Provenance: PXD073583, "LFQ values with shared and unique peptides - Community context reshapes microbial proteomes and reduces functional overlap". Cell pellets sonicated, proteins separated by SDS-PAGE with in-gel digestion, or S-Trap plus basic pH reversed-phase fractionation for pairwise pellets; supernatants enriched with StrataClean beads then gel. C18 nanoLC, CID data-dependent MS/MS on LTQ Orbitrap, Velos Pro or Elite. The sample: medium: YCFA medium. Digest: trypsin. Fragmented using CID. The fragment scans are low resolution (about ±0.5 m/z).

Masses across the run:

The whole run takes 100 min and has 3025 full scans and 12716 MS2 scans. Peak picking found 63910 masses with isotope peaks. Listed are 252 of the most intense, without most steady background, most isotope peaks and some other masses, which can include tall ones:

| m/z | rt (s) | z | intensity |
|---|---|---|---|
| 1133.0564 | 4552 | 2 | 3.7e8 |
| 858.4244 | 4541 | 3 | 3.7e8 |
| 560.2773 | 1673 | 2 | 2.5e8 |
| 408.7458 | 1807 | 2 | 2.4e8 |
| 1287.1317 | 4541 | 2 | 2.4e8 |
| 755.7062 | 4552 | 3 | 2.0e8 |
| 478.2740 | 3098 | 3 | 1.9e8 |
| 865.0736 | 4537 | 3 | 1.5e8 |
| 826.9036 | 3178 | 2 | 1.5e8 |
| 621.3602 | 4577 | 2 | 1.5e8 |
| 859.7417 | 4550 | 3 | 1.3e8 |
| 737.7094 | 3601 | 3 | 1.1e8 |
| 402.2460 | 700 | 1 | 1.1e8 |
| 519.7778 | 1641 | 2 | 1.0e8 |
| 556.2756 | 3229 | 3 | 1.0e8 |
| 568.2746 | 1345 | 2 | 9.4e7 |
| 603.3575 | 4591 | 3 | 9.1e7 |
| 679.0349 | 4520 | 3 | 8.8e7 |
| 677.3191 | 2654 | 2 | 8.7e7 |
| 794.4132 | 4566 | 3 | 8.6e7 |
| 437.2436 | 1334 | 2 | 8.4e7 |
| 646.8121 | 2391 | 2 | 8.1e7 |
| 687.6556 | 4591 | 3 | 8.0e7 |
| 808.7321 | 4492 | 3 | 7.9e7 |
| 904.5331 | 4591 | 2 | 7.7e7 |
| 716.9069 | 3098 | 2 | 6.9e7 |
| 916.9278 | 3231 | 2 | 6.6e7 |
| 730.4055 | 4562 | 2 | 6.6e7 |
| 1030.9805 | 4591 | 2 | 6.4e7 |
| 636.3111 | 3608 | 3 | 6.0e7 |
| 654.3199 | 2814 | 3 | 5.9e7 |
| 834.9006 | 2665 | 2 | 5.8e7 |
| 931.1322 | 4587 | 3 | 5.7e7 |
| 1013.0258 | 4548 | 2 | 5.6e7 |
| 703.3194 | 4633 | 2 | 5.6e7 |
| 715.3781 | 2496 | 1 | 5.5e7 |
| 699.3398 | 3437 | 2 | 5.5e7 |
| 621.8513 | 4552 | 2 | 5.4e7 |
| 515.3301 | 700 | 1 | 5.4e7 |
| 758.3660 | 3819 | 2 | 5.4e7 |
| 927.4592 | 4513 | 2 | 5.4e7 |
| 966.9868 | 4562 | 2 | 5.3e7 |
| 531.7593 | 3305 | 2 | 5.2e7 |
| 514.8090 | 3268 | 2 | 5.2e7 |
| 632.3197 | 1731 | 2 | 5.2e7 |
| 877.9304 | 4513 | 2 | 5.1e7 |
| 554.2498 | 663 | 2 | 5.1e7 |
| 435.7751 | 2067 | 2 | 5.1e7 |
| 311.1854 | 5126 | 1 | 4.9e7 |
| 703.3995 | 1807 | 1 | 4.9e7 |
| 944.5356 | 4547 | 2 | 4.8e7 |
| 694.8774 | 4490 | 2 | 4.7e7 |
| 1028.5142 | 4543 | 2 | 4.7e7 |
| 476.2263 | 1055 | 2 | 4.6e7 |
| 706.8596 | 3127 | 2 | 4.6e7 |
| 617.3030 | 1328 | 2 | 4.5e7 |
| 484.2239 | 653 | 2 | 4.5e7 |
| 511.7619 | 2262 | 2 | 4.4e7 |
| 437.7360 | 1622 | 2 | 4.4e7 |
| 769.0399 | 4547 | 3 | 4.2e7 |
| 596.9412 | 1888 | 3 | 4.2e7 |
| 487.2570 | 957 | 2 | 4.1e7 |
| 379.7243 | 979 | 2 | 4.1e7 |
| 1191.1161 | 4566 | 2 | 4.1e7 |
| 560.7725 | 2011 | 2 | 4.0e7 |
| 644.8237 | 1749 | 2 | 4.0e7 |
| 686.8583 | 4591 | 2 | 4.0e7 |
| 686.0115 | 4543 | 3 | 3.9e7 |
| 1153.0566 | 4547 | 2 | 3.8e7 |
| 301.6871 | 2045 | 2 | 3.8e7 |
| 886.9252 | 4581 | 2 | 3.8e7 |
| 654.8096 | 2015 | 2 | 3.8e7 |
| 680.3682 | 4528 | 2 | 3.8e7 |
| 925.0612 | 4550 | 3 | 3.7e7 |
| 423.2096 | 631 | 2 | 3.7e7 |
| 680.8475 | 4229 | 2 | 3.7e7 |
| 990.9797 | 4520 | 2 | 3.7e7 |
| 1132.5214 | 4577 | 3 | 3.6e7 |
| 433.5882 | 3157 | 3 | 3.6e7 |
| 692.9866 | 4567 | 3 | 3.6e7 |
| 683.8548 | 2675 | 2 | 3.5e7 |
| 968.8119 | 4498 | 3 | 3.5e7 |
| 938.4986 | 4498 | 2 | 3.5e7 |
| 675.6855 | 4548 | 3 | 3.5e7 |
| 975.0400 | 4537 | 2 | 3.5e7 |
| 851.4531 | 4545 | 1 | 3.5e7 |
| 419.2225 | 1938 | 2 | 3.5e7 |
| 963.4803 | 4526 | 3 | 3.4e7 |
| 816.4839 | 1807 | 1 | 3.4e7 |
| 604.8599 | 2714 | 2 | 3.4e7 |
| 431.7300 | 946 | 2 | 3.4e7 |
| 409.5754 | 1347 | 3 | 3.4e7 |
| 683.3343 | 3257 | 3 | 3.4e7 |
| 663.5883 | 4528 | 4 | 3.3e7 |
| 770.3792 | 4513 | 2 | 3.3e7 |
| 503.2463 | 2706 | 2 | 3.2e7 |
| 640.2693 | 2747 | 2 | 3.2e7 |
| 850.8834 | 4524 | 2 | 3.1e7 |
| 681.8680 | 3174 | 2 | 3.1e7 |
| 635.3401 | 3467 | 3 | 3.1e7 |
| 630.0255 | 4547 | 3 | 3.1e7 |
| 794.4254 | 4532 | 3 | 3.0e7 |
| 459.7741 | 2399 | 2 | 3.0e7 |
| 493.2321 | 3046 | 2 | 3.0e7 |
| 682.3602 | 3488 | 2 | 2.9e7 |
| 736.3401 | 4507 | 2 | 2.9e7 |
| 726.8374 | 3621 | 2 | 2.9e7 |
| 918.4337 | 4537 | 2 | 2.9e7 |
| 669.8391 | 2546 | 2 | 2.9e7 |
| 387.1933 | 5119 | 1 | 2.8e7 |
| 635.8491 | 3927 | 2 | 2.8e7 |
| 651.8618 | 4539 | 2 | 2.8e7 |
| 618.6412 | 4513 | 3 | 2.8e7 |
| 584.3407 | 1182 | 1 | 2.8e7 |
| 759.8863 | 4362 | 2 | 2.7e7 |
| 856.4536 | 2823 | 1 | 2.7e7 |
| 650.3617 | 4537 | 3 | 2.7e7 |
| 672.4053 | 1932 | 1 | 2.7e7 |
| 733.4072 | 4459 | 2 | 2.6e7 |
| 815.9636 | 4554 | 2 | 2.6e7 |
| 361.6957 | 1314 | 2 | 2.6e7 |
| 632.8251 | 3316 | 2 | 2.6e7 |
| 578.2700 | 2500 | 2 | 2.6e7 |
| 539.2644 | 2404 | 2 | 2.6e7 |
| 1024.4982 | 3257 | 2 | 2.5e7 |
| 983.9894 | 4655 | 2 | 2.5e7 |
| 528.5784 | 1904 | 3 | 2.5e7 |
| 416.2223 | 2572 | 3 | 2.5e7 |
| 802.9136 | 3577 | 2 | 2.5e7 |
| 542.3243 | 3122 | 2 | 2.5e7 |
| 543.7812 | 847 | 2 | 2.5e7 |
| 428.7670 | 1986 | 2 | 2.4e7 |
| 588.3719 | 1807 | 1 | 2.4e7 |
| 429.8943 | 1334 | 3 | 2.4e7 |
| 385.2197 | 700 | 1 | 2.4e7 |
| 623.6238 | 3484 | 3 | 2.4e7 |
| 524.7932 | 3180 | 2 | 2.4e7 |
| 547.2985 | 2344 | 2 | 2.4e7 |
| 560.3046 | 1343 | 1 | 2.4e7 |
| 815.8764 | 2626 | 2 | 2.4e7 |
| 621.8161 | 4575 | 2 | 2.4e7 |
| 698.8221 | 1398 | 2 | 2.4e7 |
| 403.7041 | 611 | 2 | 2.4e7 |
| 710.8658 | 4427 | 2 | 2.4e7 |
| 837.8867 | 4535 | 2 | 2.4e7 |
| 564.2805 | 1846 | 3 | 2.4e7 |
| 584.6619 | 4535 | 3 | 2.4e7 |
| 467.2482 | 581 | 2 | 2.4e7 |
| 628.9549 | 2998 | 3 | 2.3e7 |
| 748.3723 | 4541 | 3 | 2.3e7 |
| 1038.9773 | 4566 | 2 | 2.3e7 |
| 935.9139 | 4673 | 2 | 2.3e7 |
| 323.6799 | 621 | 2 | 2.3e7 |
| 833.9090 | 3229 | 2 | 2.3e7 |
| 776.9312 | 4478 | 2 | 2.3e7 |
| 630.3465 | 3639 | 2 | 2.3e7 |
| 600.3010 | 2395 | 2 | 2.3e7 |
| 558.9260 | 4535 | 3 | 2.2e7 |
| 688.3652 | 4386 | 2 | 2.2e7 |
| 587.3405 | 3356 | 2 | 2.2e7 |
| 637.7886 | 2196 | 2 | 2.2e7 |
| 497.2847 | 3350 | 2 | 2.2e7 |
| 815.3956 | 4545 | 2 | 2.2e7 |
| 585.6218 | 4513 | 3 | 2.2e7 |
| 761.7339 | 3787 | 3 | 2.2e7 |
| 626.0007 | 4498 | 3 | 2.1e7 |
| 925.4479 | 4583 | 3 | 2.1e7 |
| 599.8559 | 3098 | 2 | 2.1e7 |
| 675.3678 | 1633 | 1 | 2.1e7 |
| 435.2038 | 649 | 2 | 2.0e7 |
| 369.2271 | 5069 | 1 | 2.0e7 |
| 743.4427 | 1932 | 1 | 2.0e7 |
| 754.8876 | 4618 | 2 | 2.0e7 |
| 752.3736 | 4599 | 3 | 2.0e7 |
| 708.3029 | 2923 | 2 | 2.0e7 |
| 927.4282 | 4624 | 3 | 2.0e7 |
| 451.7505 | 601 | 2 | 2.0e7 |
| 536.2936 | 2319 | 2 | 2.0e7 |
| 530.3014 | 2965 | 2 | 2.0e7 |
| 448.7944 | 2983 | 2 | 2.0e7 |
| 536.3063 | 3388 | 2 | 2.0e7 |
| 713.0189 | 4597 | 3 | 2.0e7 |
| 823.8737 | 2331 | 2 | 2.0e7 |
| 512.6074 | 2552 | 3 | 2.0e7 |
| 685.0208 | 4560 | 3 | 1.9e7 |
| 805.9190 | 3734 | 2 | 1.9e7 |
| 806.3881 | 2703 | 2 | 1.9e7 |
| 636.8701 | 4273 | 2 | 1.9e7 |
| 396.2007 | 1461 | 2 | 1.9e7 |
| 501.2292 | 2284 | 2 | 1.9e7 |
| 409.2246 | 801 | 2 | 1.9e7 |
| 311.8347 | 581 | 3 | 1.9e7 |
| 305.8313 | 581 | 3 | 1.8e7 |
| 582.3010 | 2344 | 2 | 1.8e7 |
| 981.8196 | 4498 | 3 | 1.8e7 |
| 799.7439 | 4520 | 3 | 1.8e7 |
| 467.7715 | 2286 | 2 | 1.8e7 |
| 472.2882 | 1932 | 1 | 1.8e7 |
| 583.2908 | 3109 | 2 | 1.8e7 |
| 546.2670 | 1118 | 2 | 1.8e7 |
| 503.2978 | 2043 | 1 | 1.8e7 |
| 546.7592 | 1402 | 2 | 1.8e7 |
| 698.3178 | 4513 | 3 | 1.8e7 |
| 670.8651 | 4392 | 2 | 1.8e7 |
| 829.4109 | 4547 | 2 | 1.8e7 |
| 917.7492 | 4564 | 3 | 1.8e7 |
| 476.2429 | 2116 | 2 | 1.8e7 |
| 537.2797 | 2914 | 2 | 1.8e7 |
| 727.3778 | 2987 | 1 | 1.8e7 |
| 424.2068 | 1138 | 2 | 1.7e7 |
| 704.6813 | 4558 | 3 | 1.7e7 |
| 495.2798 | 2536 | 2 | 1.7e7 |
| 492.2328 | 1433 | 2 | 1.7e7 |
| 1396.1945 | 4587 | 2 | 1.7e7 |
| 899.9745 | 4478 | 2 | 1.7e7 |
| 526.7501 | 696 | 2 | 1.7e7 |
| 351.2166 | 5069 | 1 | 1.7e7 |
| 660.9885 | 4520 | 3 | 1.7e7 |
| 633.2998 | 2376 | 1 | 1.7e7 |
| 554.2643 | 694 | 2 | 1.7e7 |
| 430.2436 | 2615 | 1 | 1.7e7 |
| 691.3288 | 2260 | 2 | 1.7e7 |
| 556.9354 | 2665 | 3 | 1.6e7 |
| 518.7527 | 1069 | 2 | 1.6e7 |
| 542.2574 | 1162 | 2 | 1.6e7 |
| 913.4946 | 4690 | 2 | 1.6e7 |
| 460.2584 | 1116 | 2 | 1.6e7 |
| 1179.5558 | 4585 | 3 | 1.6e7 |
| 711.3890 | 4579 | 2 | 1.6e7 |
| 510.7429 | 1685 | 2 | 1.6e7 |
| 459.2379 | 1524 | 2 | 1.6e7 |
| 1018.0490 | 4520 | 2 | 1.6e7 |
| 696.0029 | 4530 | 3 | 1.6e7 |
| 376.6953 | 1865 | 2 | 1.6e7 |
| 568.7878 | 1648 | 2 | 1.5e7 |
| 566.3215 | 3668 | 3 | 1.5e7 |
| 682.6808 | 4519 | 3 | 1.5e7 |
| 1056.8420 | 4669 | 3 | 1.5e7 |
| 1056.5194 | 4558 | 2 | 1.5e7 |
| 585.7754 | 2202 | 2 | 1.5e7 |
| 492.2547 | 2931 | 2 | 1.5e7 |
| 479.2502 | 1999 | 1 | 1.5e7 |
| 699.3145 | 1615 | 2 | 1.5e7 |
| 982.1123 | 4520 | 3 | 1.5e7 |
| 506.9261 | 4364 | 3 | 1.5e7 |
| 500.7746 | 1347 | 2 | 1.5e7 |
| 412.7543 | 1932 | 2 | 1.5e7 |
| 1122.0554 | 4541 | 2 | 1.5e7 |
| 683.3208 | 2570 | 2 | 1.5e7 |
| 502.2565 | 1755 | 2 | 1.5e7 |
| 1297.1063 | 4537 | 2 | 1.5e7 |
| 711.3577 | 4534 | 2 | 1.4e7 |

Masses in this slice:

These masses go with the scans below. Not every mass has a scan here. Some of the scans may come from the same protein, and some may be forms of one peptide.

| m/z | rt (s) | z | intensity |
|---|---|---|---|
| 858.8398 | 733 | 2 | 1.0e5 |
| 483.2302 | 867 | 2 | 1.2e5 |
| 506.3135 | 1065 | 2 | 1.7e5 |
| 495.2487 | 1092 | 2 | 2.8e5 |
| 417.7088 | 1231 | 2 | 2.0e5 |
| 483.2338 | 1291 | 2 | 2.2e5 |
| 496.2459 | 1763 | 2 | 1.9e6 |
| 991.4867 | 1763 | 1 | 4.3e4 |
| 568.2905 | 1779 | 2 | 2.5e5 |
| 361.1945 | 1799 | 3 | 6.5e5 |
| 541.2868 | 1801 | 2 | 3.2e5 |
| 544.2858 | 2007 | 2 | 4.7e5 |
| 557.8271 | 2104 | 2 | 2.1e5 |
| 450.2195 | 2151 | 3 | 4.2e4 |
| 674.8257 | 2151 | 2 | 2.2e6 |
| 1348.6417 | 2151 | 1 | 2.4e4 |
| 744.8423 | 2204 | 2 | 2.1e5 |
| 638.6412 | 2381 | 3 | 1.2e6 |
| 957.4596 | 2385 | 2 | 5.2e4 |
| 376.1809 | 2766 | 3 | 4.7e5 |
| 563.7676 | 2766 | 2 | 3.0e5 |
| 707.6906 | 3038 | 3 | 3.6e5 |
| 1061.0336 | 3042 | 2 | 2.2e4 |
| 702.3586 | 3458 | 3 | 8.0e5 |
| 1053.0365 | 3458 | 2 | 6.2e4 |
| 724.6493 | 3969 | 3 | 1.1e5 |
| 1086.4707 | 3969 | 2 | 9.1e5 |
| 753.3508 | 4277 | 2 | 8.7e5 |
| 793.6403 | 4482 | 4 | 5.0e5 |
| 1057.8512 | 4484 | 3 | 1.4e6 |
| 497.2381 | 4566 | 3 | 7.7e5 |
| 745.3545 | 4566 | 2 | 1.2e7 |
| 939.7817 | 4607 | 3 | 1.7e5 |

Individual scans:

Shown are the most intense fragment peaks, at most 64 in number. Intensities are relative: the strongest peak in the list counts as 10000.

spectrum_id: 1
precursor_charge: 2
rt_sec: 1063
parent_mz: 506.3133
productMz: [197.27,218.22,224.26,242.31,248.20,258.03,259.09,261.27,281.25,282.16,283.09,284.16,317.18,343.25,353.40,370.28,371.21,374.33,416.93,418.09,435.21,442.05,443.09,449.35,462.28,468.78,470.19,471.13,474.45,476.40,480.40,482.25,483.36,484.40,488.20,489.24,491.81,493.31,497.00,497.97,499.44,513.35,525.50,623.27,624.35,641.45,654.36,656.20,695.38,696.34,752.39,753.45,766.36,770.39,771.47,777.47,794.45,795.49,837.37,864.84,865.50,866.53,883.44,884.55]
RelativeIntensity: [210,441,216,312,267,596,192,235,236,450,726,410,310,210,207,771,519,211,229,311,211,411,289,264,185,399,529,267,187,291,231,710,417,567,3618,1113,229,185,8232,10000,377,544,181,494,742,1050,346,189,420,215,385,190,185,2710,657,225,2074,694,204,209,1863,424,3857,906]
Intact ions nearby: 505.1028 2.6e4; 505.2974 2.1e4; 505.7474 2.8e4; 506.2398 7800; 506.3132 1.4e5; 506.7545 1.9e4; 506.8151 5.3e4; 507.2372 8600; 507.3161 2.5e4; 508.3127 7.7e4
Explained peaks:
218.22  y2 +AK
317.18  y3 +V
513.35  y5 +PV
641.45  y6 +Q
770.39  y7 +E
883.44  y8 +L
242.31  b2 +KL
695.38  b6
794.45  b7 +V
865.50  b8 +A
624.35  y6-NH3
752.39  y7-H2O
482.25  b4-NH3
777.47  b7-NH3
343.25  a3
497.00  prec-H2O^2+
696.34  b6 isotope
771.47  y7 isotope
795.49  b7 isotope
884.55  y8 isotope
Ranking:
1) KLEQPVVAK, 0.99
Source protein: Sucrose phosphorylase (SAMN02745229_01878, A0A1M5Z0U6, Butyrivibrio fibrisolvens)

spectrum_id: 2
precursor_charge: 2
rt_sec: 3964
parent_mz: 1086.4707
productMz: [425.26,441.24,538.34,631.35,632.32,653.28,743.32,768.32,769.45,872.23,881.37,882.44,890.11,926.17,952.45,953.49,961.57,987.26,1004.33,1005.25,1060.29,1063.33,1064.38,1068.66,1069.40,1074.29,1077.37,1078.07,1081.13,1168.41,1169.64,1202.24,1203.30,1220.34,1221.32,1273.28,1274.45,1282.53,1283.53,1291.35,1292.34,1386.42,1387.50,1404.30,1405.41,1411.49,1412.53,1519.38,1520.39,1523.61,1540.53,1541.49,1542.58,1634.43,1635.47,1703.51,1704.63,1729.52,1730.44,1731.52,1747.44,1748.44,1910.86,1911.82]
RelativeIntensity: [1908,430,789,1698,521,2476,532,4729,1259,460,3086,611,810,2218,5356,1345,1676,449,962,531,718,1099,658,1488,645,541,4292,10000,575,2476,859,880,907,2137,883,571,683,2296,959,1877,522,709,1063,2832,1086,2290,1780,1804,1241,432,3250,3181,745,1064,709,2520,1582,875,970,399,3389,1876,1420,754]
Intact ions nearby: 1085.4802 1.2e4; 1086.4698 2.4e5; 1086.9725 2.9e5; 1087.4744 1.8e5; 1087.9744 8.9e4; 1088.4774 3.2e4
Explained peaks:
425.26  y3 +YDK
538.34  y4 +I
653.28  y5 +D
768.32  y6 +D
881.37  y7 +L
952.45  y8 +A
1168.41  y10 +SE
1282.53  y11 +N
1411.49  y12 +E
1540.53  y13 +E
1703.51  y14 +Y
926.17  y15^2+ +F
961.57  y16^2+ +A
890.11  b7
1004.33  b8 +N
1220.34  b10 +SE
1291.35  b11 +A
1404.30  b12 +L
1519.38  b13 +D
1634.43  b14 +D
1747.44  b15 +I
1910.86  b16 +Y
1523.61  y13-NH3
743.32  b6-H2O
872.23  b7-H2O
987.26  b8-NH3
1074.29  b9-NH3
1202.24  b10-H2O
1203.30  b10-NH3
1273.28  b11-H2O
1274.45  b11-NH3
1386.42  b12-H2O
1387.50  b12-NH3
1729.52  b15-H2O
441.24  a4
1063.33  y9-H2O or a9
1077.37  prec-H2O^2+
769.45  y6 isotope
882.44  y7 isotope
953.49  y8 isotope
1005.25  b8 isotope
1221.32  b10 isotope
1283.53  y11 isotope
1292.34  b11 isotope
1405.41  b12 isotope
1412.53  y12 isotope
1520.39  b13 isotope
1541.49  y13 isotope
1635.47  b14 isotope
1704.63  y14 isotope
1730.44  b15-H2O isotope
1748.44  b15 isotope
1911.82  b16 isotope
Ranking:
1) YSAFYEENSEALDDIYDK, 0.99
Source protein: Oligoendopeptidase, M3 family (SAMN02745229_00297, A0A1M5QFM5, Butyrivibrio fibrisolvens)

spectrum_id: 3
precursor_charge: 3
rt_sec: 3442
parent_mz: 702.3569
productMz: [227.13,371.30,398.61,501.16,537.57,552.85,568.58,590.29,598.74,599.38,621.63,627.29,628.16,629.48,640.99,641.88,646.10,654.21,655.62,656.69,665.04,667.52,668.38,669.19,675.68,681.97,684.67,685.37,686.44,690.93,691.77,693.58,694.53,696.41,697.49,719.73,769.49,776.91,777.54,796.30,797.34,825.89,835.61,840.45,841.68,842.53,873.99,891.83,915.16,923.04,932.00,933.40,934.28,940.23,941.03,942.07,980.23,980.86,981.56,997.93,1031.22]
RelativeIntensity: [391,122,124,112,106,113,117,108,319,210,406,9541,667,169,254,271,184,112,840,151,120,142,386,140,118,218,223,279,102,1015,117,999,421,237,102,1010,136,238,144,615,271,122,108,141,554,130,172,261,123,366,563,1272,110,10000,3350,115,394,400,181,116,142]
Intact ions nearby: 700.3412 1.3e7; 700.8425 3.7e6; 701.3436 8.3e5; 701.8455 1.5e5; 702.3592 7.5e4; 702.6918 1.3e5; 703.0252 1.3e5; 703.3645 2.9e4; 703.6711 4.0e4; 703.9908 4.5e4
Explained peaks:
796.30  y6
640.99  y10^2+
940.23  y15^2+
627.29  y15^3+
227.13  b2 +IL
598.74  b10^2+
655.62  b11^2+ +L
719.73  b12^2+ +Q
776.91  b13^2+ +D
841.68  b14^2+ +E
923.04  b15^2+ +Y
980.23  b16^2+ +N
797.34  y6 isotope
Ranking:
1) ILPLMQEENKLQDEYNK, 0.99
Source protein: Oligoendopeptidase, M3 family (SAMN02745229_00297, A0A1M5QFM5, Butyrivibrio fibrisolvens)

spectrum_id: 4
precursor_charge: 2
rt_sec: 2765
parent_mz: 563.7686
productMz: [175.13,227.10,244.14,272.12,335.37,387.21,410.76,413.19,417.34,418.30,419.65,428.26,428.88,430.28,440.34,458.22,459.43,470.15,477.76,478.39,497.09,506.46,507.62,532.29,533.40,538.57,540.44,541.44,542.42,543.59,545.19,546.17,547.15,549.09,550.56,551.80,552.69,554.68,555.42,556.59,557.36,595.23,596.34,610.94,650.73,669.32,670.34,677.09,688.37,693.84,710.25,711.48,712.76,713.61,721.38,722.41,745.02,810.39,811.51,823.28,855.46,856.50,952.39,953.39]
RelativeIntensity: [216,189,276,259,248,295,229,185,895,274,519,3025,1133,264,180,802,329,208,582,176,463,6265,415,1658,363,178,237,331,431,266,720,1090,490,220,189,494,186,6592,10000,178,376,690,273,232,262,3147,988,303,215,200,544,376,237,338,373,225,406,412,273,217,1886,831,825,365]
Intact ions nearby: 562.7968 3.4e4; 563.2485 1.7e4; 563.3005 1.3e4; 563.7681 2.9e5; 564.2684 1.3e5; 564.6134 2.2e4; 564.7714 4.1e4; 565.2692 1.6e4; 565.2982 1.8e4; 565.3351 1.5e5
Explained peaks:
175.13  y1 +R
417.34  y3 +LE
532.29  y4 +D
669.32  y5 +H
855.46  y6 +W
428.26  y6^2+
477.76  y7^2+ +V
506.46  y8^2+ +G
272.12  b3 +N[Deamidated]GV
458.22  b4 +W
595.23  b5 +H
710.25  b6 +D
823.28  b7 +L
952.39  b8 +E
244.14  a3
554.68  prec-H2O^2+
418.30  y3 isotope
533.40  y4 isotope
596.34  b5 isotope
670.34  y5 isotope
856.50  y6 isotope
953.39  b8 isotope
Ranking:
1) N[Deamidated]GVWHDLER, 0.99
Source protein: Oligoendopeptidase, M3 family (SAMN02745229_00297, A0A1M5QFM5, Butyrivibrio fibrisolvens)

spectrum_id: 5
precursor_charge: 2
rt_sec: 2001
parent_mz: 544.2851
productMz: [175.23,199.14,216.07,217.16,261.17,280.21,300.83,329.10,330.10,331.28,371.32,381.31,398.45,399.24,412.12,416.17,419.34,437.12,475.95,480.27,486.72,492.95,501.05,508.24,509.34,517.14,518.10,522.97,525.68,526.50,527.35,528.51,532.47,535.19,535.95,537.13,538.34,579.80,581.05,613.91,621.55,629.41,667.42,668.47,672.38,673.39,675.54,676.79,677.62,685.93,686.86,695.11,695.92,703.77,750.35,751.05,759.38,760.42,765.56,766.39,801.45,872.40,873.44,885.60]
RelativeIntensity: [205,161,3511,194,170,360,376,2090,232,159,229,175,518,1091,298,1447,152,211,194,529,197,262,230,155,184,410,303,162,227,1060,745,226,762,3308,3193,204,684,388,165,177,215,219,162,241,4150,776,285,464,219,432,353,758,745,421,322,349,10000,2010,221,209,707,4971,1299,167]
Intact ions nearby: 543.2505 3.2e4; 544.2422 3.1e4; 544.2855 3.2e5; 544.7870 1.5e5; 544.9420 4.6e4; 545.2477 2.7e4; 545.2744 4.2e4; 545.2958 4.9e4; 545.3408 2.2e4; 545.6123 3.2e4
Explained peaks:
672.38  y6
759.38  y7 +S
872.40  y8 +I
216.07  b2 +TN
329.10  b3 +I
416.17  b4 +S
399.24  b4-NH3
535.19  prec-H2O^2+
673.39  y6 isotope
760.42  y7 isotope
873.44  y8 isotope
Ranking:
1) TNISPDEIAK, 0.90
Source protein: Sucrose phosphorylase (SAMN02745229_01878, A0A1M5Z0U6, Butyrivibrio fibrisolvens)

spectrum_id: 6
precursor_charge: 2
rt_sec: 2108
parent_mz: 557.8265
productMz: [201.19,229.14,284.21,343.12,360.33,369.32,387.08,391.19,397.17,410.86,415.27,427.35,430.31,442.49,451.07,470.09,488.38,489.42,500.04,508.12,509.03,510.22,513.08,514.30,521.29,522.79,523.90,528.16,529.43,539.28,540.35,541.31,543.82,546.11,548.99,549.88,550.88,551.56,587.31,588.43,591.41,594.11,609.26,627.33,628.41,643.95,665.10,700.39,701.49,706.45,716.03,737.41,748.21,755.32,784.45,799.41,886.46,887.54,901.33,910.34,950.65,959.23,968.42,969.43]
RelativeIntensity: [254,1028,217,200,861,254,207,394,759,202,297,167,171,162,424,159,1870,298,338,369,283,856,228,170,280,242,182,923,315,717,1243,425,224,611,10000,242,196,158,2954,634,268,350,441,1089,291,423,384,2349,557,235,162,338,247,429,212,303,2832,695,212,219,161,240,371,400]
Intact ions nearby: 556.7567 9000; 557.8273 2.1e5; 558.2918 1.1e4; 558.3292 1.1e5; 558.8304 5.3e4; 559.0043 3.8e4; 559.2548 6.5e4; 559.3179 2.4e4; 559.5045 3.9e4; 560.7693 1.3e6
Explained peaks:
360.33  y3 +NVK
488.38  y4 +Q
587.31  y5 +V
700.39  y6 +L
799.41  y7 +V
886.46  y8 +S
229.14  b2 +VE
415.27  b4 +SV
528.16  b5 +L
627.33  b6 +V
755.32  b7 +Q
968.42  b9 +NV
343.12  y3-NH3
397.17  b4-H2O
510.22  b5-H2O
609.26  b6-H2O
737.41  b7-H2O
201.19  a2
548.99  prec-H2O^2+
489.42  y4 isotope
588.43  y5 isotope
628.41  b6 isotope
701.49  y6 isotope
887.54  y8 isotope
Ranking:
1) VESVLVQNVK, 0.99
Source protein: Thioredoxin reductase (NADPH) (SAMN02745229_03526, A0A1M6DHD1, Butyrivibrio fibrisolvens)

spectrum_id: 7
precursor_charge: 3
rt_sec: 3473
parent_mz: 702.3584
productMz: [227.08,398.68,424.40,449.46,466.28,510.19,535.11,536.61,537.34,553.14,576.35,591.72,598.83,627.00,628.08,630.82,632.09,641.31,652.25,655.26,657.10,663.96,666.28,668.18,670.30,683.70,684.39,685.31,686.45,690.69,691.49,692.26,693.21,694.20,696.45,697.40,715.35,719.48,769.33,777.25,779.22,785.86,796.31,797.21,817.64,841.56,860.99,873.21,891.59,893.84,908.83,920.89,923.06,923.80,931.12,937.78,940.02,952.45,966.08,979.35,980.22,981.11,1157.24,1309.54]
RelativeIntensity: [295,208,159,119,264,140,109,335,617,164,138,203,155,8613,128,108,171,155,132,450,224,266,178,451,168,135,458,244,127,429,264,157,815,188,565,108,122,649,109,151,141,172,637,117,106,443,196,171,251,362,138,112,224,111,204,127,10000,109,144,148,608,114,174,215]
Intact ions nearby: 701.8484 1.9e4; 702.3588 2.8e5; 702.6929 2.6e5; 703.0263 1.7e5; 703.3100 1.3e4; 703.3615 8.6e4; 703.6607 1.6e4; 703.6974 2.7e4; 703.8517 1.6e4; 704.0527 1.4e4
The same precursor as scan 3. Recurring here: that scan's b2, b11^2+, b12^2+, b14^2+, b15^2+, y6, y15^2+ and y15^3+.
Explained peaks:
668.18  y5
796.31  y6 +Q
398.68  y6^2+
891.59  y14^2+
940.02  y15^2+ +P
627.00  y15^3+
227.08  b2 +IL
1309.54  b11
655.26  b11^2+
719.48  b12^2+ +Q
841.56  b14^2+ +DE
923.06  b15^2+ +Y
797.21  y6 isotope
Ranking:
1) ILPLMQEENKLQDEYNK, 0.99
Source protein: Oligoendopeptidase, M3 family (SAMN02745229_00297, A0A1M5QFM5, Butyrivibrio fibrisolvens)

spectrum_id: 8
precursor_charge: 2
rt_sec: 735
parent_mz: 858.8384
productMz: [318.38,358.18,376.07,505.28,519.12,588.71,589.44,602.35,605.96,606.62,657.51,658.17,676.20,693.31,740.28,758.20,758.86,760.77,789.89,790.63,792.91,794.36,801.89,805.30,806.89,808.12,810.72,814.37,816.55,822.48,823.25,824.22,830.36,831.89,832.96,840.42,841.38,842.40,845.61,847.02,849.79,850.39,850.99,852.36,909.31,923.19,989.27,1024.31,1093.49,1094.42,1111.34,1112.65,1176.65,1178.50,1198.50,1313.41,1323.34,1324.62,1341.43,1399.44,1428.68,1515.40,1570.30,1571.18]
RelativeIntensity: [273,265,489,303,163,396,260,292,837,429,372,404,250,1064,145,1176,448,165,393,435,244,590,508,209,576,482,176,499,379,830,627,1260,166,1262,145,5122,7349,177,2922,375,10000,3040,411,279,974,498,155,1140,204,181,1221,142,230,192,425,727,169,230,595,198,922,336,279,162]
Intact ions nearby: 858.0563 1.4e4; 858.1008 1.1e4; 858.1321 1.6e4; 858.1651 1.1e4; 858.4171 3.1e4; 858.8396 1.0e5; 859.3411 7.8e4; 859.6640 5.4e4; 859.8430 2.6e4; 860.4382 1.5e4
Explained peaks:
505.28  y5
693.31  y7 +ST
794.36  y8 +T
909.31  y9 +D
1198.50  y12 +SSD
1428.68  y14 +DD
1515.40  y15 +S
758.20  y15^2+
801.89  y16^2+ +S
519.12  b5
605.96  b6 +S
923.19  b9 +SDD
1341.43  b13
1570.30  b16 +GTA
358.18  y4-H2O
1323.34  b13-H2O
1024.31  y10 or b10
1111.34  y11 or b11
849.79  prec-H2O^2+
1571.18  b16 isotope
Ranking:
1) NSSDDSSDDTSTEGTAK, 0.99
Source protein: DUF3298 domain-containing protein (SAMN02745229_00956, A0A1M5W8V9, Butyrivibrio fibrisolvens)

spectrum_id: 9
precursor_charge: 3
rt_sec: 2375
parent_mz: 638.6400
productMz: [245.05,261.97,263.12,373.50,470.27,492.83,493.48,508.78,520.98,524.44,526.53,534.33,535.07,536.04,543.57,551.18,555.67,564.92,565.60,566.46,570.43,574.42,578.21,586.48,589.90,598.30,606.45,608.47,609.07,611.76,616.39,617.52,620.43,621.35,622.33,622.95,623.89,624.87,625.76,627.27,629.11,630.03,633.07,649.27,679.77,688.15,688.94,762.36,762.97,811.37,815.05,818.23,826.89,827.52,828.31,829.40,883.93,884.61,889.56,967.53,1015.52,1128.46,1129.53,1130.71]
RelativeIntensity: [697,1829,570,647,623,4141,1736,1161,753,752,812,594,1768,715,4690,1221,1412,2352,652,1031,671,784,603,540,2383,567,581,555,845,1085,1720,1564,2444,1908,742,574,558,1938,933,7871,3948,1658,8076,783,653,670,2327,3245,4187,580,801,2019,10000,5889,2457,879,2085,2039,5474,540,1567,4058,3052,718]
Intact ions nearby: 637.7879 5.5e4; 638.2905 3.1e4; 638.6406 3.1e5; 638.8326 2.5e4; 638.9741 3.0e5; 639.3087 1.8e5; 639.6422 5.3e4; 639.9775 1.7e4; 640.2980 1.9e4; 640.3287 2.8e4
Explained peaks:
616.39  y5
492.83  y8^2+ +RPD
624.87  y10^2+ +YT
688.94  y11^2+ +Q
762.36  y12^2+ +M[Oxidation]
508.78  y12^3+
826.89  y13^2+ +E
883.93  y14^2+ +N
589.90  y14^3+
261.97  b2 +FN
884.61  b14^2+
598.30  y5-H2O
967.53  y8-NH3
534.33  y9-H2O^2+
245.05  b2-NH3
649.27  b5-NH3
543.57  y9^2+ or b8^2+
633.07  prec-H2O^3+
Ranking:
1) FNEM[Oxidation]QYTRPDIEQVK, 0.99
Source protein: Oligoendopeptidase, M3 family (SAMN02745229_00297, A0A1M5QFM5, Butyrivibrio fibrisolvens)

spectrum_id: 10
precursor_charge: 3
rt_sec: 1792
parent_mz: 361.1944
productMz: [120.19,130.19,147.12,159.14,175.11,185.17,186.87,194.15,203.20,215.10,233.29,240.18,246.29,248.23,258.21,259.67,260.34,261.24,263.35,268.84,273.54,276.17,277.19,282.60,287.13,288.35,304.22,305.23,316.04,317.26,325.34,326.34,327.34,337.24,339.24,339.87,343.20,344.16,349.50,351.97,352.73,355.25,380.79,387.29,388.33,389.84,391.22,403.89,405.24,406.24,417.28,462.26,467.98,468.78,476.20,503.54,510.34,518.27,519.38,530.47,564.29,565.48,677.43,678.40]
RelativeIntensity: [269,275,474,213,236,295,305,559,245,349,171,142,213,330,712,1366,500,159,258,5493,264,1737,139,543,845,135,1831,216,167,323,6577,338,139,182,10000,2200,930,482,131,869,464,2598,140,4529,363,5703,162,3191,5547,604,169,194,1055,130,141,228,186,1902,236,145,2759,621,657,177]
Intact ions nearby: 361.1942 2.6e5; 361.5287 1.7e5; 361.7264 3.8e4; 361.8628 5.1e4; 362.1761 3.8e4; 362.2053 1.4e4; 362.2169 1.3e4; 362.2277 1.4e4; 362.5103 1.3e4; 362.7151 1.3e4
Explained peaks:
147.12  y1 +K
276.17  y2 +E
405.24  y3 +E
518.27  y4 +L
259.67  y4^2+
389.84  y6^2+ +PY
467.98  y7^2+ +R
304.22  b2 +FR
564.29  b4 +PY
677.43  b5 +L
339.24  b5^2+
403.89  b6^2+ +E
258.21  y2-H2O
287.13  b2-NH3
355.25  prec-H2O^3+
406.24  y3 isotope
519.38  y4 isotope
565.48  b4 isotope
678.40  b5 isotope
Ranking:
1) FRPYLEEK, 0.99
Source protein: Oligoendopeptidase, M3 family (SAMN02745229_00297, A0A1M5QFM5, Butyrivibrio fibrisolvens)

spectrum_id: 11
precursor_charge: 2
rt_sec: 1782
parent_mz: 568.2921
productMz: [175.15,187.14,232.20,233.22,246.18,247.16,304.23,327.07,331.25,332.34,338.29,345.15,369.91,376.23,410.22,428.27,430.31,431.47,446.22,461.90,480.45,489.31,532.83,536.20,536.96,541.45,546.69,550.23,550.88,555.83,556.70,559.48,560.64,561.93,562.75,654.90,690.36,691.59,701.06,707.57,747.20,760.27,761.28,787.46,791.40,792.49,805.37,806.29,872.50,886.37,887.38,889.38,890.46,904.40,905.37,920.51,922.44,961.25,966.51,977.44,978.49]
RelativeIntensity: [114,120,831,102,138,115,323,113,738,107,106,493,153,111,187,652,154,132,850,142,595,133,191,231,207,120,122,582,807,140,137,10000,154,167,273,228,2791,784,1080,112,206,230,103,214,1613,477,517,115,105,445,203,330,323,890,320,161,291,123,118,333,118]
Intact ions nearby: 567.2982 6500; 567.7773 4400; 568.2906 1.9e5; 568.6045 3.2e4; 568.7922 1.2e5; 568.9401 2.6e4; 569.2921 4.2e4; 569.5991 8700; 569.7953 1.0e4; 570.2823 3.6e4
Explained peaks:
232.20  y2 +GR
331.25  y3 +V
690.36  y6 +PYV
791.40  y7 +T
977.44  y9 +GE
345.15  b4
446.22  b5 +T
805.37  b8 +PYV
904.40  b9 +V
428.27  b5-H2O
787.46  b8-H2O
886.37  b9-H2O
559.48  prec-H2O^2+
792.49  y7 isotope
806.29  b8 isotope
887.38  b9-H2O isotope
905.37  b9 isotope
978.49  y9 isotope
Ranking:
1) ASGETPYVVGR, 0.99
Source protein: Phosphoribosylformylglycinamidine cyclo-ligase (purM, A0A1M6BCR5, Butyrivibrio fibrisolvens)

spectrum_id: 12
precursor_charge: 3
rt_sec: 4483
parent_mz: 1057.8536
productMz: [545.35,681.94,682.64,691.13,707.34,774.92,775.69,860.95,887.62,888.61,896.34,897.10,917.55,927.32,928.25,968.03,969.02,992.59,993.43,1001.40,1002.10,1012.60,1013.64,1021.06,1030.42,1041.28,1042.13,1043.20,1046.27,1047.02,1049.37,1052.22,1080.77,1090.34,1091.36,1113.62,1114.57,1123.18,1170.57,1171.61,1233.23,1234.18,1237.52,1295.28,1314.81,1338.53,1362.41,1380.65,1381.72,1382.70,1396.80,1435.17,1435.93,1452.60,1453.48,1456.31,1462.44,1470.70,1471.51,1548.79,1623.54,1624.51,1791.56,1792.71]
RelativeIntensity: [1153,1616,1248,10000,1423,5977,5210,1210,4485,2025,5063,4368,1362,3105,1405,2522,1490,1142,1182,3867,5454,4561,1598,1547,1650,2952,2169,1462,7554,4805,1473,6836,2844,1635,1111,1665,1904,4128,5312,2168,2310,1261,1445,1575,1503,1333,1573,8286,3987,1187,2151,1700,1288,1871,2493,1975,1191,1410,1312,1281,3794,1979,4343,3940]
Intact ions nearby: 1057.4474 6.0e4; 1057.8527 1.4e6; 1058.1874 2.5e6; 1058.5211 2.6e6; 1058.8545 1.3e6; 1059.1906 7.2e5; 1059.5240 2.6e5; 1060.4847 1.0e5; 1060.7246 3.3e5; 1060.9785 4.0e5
Explained peaks:
545.35  y5
1012.60  y9
1113.62  y10 +T
1170.57  y11 +G
1380.65  y13 +PI
691.13  y13^2+
1548.79  y15 +PA
774.92  y15^2+
917.55  y18^2+ +NGN
968.03  y19^2+ +T
1041.28  y20^2+ +F
1123.18  y21^2+ +Y
927.32  b8
1090.34  b9 +Y
1237.52  b10 +F
1338.53  b11 +T
1452.60  b12 +N
1623.54  b14 +GN
1791.56  b16 +PA
896.34  b16^2+
1001.40  b18^2+ +PI
1030.42  b19^2+ +G
1080.77  b20^2+ +T
1435.17  b26^2+
1470.70  b27^2+ +A
992.59  b18-H2O^2+
1021.06  b19-H2O^2+
860.95  b15^2+ or y17^2+
928.25  b8 isotope
1013.64  y9 isotope
1091.36  b9 isotope
1171.61  y11 isotope
1381.72  y13 isotope
1624.51  b14 isotope
1792.71  b16 isotope
Ranking:
1) LHFEDEGVYFTNGNPAPIGTPEQILEAGR, 0.99
Source protein: Oligoendopeptidase, M3 family (SAMN02745229_00297, A0A1M5QFM5, Butyrivibrio fibrisolvens)

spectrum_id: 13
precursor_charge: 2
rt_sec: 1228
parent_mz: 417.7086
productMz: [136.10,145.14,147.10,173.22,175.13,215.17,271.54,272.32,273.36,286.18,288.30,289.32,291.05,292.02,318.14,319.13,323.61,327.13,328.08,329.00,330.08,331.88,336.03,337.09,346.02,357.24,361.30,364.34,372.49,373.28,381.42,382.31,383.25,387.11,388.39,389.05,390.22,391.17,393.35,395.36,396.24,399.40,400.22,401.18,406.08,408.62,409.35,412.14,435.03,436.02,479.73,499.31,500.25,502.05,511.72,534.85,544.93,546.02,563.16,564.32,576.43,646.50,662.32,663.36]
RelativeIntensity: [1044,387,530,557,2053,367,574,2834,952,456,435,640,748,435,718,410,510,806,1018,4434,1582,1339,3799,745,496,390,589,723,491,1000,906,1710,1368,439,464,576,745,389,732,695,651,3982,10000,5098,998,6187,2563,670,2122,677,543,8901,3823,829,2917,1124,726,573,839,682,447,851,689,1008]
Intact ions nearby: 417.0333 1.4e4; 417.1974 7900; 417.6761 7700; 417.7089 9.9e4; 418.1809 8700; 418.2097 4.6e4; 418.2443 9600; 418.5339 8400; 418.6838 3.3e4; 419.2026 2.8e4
Explained peaks:
175.13  y1 +R
272.32  y2 +P
400.22  y3 +Q
499.31  y4 +V
662.32  y5 +Y
331.88  y5^2+
336.03  b3 +DGY
435.03  b4 +V
563.16  b5 +Q
382.31  y3-H2O
318.14  b3-H2O
145.14  a2
408.62  prec-H2O^2+
136.10  imm Y
436.02  b4 isotope
500.25  y4 isotope
Ranking:
1) DGYVQPR, 0.95
Source protein: Sucrose phosphorylase (SAMN02745229_01878, A0A1M5Z0U6, Butyrivibrio fibrisolvens)

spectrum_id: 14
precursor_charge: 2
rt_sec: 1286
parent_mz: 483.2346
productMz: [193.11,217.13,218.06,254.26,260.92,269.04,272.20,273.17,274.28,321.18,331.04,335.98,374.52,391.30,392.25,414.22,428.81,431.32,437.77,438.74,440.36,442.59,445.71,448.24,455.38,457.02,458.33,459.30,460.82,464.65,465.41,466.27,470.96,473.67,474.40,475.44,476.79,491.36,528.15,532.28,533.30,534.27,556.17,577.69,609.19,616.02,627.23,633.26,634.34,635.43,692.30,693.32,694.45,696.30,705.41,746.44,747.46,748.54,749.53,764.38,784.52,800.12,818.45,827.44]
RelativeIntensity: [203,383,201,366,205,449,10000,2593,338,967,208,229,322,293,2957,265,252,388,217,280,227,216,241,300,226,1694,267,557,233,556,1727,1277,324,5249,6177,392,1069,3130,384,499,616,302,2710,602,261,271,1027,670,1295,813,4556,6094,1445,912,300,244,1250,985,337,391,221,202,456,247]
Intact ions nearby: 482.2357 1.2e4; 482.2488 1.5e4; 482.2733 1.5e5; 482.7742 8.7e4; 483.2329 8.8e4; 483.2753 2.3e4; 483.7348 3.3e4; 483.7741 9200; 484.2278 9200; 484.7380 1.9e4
Explained peaks: no ion series assigned
Ranking: not identified

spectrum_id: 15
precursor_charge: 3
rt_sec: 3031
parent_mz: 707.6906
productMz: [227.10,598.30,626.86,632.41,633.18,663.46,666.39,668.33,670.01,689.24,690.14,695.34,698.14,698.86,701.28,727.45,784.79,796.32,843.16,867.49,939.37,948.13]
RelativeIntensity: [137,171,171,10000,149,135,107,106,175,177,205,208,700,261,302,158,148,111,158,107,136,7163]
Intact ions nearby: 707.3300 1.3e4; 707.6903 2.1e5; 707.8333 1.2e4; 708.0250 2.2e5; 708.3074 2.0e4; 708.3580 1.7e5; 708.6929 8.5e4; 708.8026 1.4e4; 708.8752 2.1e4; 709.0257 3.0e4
Explained peaks:
948.13  y15^2+
632.41  y15^3+
695.34  b6-NH3
Ranking:
1) ILPLM[Oxidation]QEENKLQDEYNK, 0.90
Source protein: Oligoendopeptidase, M3 family (SAMN02745229_00297, A0A1M5QFM5, Butyrivibrio fibrisolvens)

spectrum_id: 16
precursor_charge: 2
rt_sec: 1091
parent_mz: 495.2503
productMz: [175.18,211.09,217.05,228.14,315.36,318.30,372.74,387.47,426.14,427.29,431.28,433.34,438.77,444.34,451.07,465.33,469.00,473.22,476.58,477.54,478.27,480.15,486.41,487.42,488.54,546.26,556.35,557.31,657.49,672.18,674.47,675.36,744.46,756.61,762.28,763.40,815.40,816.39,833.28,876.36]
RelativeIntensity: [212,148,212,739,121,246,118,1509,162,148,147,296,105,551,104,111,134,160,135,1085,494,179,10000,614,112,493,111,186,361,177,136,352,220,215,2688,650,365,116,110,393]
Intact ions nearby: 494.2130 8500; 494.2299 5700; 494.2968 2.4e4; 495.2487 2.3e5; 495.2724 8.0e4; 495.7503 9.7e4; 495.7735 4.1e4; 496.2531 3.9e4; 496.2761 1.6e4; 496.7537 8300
Explained peaks:
318.30  y3 +NGK
433.34  y4 +D
217.05  y4^2+
546.26  y5 +L
675.36  y6 +E
762.28  y7 +S
876.36  y8 +N
228.14  b2 +IN
444.34  b4 +SE
657.49  y6-H2O
744.46  y7-H2O
815.40  a8
486.41  prec-H2O^2+
763.40  y7 isotope
Ranking:
1) INSELDNGK, 0.99
Source protein: Sucrose phosphorylase (SAMN02745229_01878, A0A1M5Z0U6, Butyrivibrio fibrisolvens)

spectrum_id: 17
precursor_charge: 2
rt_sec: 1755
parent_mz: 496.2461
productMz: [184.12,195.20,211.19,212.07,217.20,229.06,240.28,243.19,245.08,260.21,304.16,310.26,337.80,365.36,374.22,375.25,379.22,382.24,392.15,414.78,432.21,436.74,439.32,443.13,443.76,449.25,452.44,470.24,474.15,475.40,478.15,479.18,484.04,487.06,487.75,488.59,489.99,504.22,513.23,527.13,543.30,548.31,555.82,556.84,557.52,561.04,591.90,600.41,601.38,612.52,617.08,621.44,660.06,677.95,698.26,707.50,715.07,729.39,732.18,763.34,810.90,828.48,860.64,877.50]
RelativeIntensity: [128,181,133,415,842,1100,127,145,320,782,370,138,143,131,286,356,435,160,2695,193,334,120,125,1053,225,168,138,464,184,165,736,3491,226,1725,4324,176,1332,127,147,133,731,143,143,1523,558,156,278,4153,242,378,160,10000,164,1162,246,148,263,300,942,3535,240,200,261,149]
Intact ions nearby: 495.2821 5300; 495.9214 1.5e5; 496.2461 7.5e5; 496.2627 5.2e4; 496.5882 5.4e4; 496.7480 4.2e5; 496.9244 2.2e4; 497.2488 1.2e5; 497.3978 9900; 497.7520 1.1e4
Explained peaks:
260.21  y2 +LK
375.25  y3 +D
543.30  y5 +PA
600.41  y6 +G
763.34  y7 +Y
229.06  b2 +NN
392.15  b3 +Y
732.18  b7
212.07  b2-NH3
374.22  b3-H2O
432.21  b4-NH3
828.48  b8-NH3
487.06  prec-H2O^2+
601.38  y6 isotope
Ranking:
1) NNYGPADLK, 0.99
Source protein: Oligoendopeptidase, M3 family (SAMN02745229_00297, A0A1M5QFM5, Butyrivibrio fibrisolvens)

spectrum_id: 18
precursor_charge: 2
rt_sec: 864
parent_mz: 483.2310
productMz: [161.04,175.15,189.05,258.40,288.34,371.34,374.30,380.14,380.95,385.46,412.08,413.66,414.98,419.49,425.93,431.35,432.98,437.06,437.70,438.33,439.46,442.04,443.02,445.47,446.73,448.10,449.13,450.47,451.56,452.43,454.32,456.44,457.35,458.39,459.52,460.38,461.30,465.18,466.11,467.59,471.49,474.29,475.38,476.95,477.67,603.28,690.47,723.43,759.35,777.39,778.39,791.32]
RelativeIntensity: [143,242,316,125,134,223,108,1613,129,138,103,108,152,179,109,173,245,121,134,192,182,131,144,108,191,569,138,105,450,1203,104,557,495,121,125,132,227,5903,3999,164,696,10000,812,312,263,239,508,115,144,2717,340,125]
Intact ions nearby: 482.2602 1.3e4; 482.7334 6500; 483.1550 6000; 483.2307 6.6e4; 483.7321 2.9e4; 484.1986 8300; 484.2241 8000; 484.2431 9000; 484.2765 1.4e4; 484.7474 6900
Explained peaks:
175.15  y1 +R
603.28  y5
690.47  y6 +S
777.39  y7 +S
189.05  b2 +TS
380.14  y7-H2O^2+
474.29  prec-H2O^2+
778.39  y7 isotope
Ranking:
1) TSSSDEALR, 0.98
Source protein: Large ribosomal subunit assembly factor BipA (bipA, A0A1M6AWE5, Butyrivibrio fibrisolvens)

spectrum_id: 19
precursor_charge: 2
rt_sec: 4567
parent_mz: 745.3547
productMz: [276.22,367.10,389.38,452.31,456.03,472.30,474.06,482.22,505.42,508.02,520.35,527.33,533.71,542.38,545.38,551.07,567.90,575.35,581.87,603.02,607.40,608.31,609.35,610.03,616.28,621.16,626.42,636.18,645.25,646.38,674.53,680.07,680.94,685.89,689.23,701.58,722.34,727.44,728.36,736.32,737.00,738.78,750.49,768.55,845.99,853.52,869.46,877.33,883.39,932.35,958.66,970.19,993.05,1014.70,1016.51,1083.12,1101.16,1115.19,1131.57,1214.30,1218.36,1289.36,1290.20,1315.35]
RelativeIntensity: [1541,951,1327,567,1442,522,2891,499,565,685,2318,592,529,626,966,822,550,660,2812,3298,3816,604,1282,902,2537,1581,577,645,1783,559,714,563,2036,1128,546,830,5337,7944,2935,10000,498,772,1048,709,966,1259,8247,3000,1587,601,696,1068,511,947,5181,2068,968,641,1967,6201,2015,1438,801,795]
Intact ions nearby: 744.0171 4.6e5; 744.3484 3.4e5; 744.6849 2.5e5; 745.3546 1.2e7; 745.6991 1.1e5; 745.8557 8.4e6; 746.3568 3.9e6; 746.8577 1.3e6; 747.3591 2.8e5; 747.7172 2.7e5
Explained peaks:
276.22  y2 +TR
389.38  y3 +I
520.35  y4 +M
607.40  y5 +S
722.34  y6 +D
869.46  y7 +F
1016.51  y8 +F
1131.57  y9 +D
1218.36  y10 +S
610.03  y10^2+
1289.36  y11 +A
645.25  y11^2+
474.06  b5
621.16  b6 +F
768.55  b7 +F
883.39  b8 +D
970.19  b9 +S
1214.30  b11 +MI
456.03  b5-H2O
750.49  b7-H2O
736.32  prec-H2O^2+
608.31  y5 isotope
1290.20  y11 isotope
Ranking:
1) LSASDFFDSMITR, 0.99
Source protein: Oligoendopeptidase, M3 family (SAMN02745229_00297, A0A1M5QFM5, Butyrivibrio fibrisolvens)

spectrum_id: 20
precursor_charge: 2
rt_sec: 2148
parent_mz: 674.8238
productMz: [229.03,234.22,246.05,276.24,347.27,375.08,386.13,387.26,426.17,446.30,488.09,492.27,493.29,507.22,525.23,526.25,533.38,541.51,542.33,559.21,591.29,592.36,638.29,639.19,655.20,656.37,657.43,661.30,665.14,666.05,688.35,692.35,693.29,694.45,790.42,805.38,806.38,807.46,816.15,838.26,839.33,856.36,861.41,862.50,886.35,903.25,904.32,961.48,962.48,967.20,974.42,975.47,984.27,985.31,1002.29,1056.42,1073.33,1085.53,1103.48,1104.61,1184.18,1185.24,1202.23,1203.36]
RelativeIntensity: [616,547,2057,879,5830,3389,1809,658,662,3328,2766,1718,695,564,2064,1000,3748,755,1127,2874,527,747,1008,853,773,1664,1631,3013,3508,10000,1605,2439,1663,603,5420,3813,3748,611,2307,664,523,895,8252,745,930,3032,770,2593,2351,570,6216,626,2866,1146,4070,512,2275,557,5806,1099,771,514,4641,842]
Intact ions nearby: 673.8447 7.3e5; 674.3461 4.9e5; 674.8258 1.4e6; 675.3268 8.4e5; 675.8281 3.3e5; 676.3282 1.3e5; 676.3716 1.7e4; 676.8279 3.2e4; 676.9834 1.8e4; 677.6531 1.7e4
Explained peaks:
276.24  y2 +EK
347.27  y3 +A
446.30  y4 +V
533.38  y5 +S
661.30  y6 +Q
790.42  y7 +E
861.41  y8 +A
974.42  y9 +L
1103.48  y10 +E
246.05  b2 +NM
375.08  b3 +E
488.09  b4 +L
559.21  b5 +A
688.35  b6 +E
816.15  b7 +Q
903.25  b8 +S
1002.29  b9 +V
1073.33  b10 +A
1202.23  b11 +E
1085.53  y10-H2O
229.03  b2-NH3
542.33  b5-NH3
886.35  b8-NH3
984.27  b9-H2O
1056.42  b10-NH3
666.05  prec-H2O^2+
862.50  y8 isotope
904.32  b8 isotope
975.47  y9 isotope
985.31  b9-H2O isotope
1104.61  y10 isotope
1203.36  b11 isotope
Ranking:
1) NMELAEQSVAEK, 0.99
Source protein: Oligoendopeptidase, M3 family (SAMN02745229_00297, A0A1M5QFM5, Butyrivibrio fibrisolvens)

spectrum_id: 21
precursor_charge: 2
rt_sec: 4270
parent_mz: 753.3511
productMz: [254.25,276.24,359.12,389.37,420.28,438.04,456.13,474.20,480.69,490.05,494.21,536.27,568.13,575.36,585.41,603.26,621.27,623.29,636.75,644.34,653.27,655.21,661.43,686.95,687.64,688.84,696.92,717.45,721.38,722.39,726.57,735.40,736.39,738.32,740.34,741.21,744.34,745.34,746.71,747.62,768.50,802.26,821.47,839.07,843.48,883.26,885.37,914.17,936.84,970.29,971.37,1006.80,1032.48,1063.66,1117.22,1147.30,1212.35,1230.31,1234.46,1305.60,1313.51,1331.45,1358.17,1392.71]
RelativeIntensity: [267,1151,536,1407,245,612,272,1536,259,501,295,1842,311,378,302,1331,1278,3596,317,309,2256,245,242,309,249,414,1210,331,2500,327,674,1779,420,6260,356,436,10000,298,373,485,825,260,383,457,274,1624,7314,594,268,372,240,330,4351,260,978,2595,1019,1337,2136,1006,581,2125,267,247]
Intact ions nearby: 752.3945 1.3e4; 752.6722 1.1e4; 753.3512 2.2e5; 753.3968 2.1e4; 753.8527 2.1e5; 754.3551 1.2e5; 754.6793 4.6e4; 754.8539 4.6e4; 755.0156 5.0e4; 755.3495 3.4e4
Relative to scan 19, this peptide measures about 15.99 Da heavier. Shared peaks include that scan's b5, b6, b7, b8, b9, y2 and y3. Shifted by that mass: that scan's y4 to 536.27, y5 to 623.29, y6 to 738.32, y7 to 885.37, y8 to 1032.48.
Explained peaks:
276.24  y2 +TR
389.37  y3 +I
536.27  y4 +M[Oxidation]
623.29  y5 +S
738.32  y6 +D
885.37  y7 +F
1032.48  y8 +F
1147.30  y9 +D
1234.46  y10 +S
1305.60  y11 +A
653.27  y11^2+
1392.71  y12 +S
696.92  y12^2+
359.12  b4
474.20  b5 +D
621.27  b6 +F
768.50  b7 +F
883.26  b8 +D
970.29  b9 +S
1331.45  b12 +M[Oxidation]IT
721.38  y6-NH3
254.25  b3-H2O
456.13  b5-H2O
603.26  b6-H2O
1212.35  b11-H2O
1313.51  b12-H2O
740.34  a7
744.34  prec-H2O^2+
722.39  y6-NH3 isotope
971.37  b9 isotope
Ranking:
1) LSASDFFDSM[Oxidation]ITR, 0.99
Source protein: Oligoendopeptidase, M3 family (SAMN02745229_00297, A0A1M5QFM5, Butyrivibrio fibrisolvens)

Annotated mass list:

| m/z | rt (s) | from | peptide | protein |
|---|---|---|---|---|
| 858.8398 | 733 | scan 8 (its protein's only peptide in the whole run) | NSSDDSSDDTSTEGTAK | DUF3298 domain-containing protein (A0A1M5W8V9) (rests on one peptide) |
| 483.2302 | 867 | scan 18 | TSSSDEALR | bipA |
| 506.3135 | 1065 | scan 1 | KLEQPVVAK | Sucrose phosphorylase (A0A1M5Z0U6) |
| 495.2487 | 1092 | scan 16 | INSELDNGK | Sucrose phosphorylase (A0A1M5Z0U6) |
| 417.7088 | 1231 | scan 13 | DGYVQPR | Sucrose phosphorylase (A0A1M5Z0U6) |
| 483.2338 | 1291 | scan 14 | unknown | - |
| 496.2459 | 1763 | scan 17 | NNYGPADLK | Oligoendopeptidase, M3 family (A0A1M5QFM5) |
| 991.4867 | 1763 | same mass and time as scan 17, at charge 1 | NNYGPADLK | Oligoendopeptidase, M3 family (A0A1M5QFM5) |
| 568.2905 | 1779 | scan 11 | ASGETPYVVGR | purM |
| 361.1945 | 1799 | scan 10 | FRPYLEEK | Oligoendopeptidase, M3 family (A0A1M5QFM5) |
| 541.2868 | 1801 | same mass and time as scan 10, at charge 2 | FRPYLEEK | Oligoendopeptidase, M3 family (A0A1M5QFM5) |
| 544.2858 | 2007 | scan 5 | TNISPDEIAK | Sucrose phosphorylase (A0A1M5Z0U6) |
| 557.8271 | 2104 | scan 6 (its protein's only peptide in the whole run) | VESVLVQNVK | Thioredoxin reductase (NADPH) (A0A1M6DHD1) (rests on one peptide) |
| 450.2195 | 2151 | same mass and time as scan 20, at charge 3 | NMELAEQSVAEK | Oligoendopeptidase, M3 family (A0A1M5QFM5) |
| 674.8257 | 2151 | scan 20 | NMELAEQSVAEK | Oligoendopeptidase, M3 family (A0A1M5QFM5) |
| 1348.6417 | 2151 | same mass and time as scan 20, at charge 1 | NMELAEQSVAEK | Oligoendopeptidase, M3 family (A0A1M5QFM5) |
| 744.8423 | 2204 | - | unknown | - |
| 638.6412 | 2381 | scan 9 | FNEM[Oxidation]QYTRPDIEQVK | Oligoendopeptidase, M3 family (A0A1M5QFM5) |
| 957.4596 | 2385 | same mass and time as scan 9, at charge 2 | FNEM[Oxidation]QYTRPDIEQVK | Oligoendopeptidase, M3 family (A0A1M5QFM5) |
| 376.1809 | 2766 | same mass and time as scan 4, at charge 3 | N[Deamidated]GVWHDLER | Oligoendopeptidase, M3 family (A0A1M5QFM5) |
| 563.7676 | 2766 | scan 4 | N[Deamidated]GVWHDLER | Oligoendopeptidase, M3 family (A0A1M5QFM5) |
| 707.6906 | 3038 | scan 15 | ILPLM[Oxidation]QEENKLQDEYNK | Oligoendopeptidase, M3 family (A0A1M5QFM5) |
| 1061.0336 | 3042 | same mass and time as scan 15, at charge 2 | ILPLM[Oxidation]QEENKLQDEYNK | Oligoendopeptidase, M3 family (A0A1M5QFM5) |
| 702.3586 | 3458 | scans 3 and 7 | ILPLMQEENKLQDEYNK | Oligoendopeptidase, M3 family (A0A1M5QFM5) |
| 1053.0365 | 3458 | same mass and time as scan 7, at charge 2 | ILPLMQEENKLQDEYNK | Oligoendopeptidase, M3 family (A0A1M5QFM5) |
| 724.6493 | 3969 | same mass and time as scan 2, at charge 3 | YSAFYEENSEALDDIYDK | Oligoendopeptidase, M3 family (A0A1M5QFM5) |
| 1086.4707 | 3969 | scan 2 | YSAFYEENSEALDDIYDK | Oligoendopeptidase, M3 family (A0A1M5QFM5) |
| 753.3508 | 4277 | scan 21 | LSASDFFDSM[Oxidation]ITR | Oligoendopeptidase, M3 family (A0A1M5QFM5) |
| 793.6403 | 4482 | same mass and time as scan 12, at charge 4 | LHFEDEGVYFTNGNPAPIGTPEQILEAGR | Oligoendopeptidase, M3 family (A0A1M5QFM5) |
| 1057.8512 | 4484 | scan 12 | LHFEDEGVYFTNGNPAPIGTPEQILEAGR | Oligoendopeptidase, M3 family (A0A1M5QFM5) |
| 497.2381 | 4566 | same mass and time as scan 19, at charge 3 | LSASDFFDSMITR | Oligoendopeptidase, M3 family (A0A1M5QFM5) |
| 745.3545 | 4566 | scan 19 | LSASDFFDSMITR | Oligoendopeptidase, M3 family (A0A1M5QFM5) |
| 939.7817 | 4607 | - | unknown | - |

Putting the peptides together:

- Scans 1, 5, 13 and 16: 4 peptides of Sucrose phosphorylase (SAMN02745229_01878, A0A1M5Z0U6, Butyrivibrio fibrisolvens). These scans cover residues 132-138, 203-211 and 480-498 of its 554 residues.
- Scans 2, 3, 4, 7, 9, 10, 12, 15, 17, 19, 20 and 21: 9 peptides of Oligoendopeptidase, M3 family (SAMN02745229_00297, A0A1M5QFM5, Butyrivibrio fibrisolvens). These scans cover residues 3-17, 100-107, 115-143, 181-198, 226-234, 264-292, 446-454 and 521-533 of its 558 residues.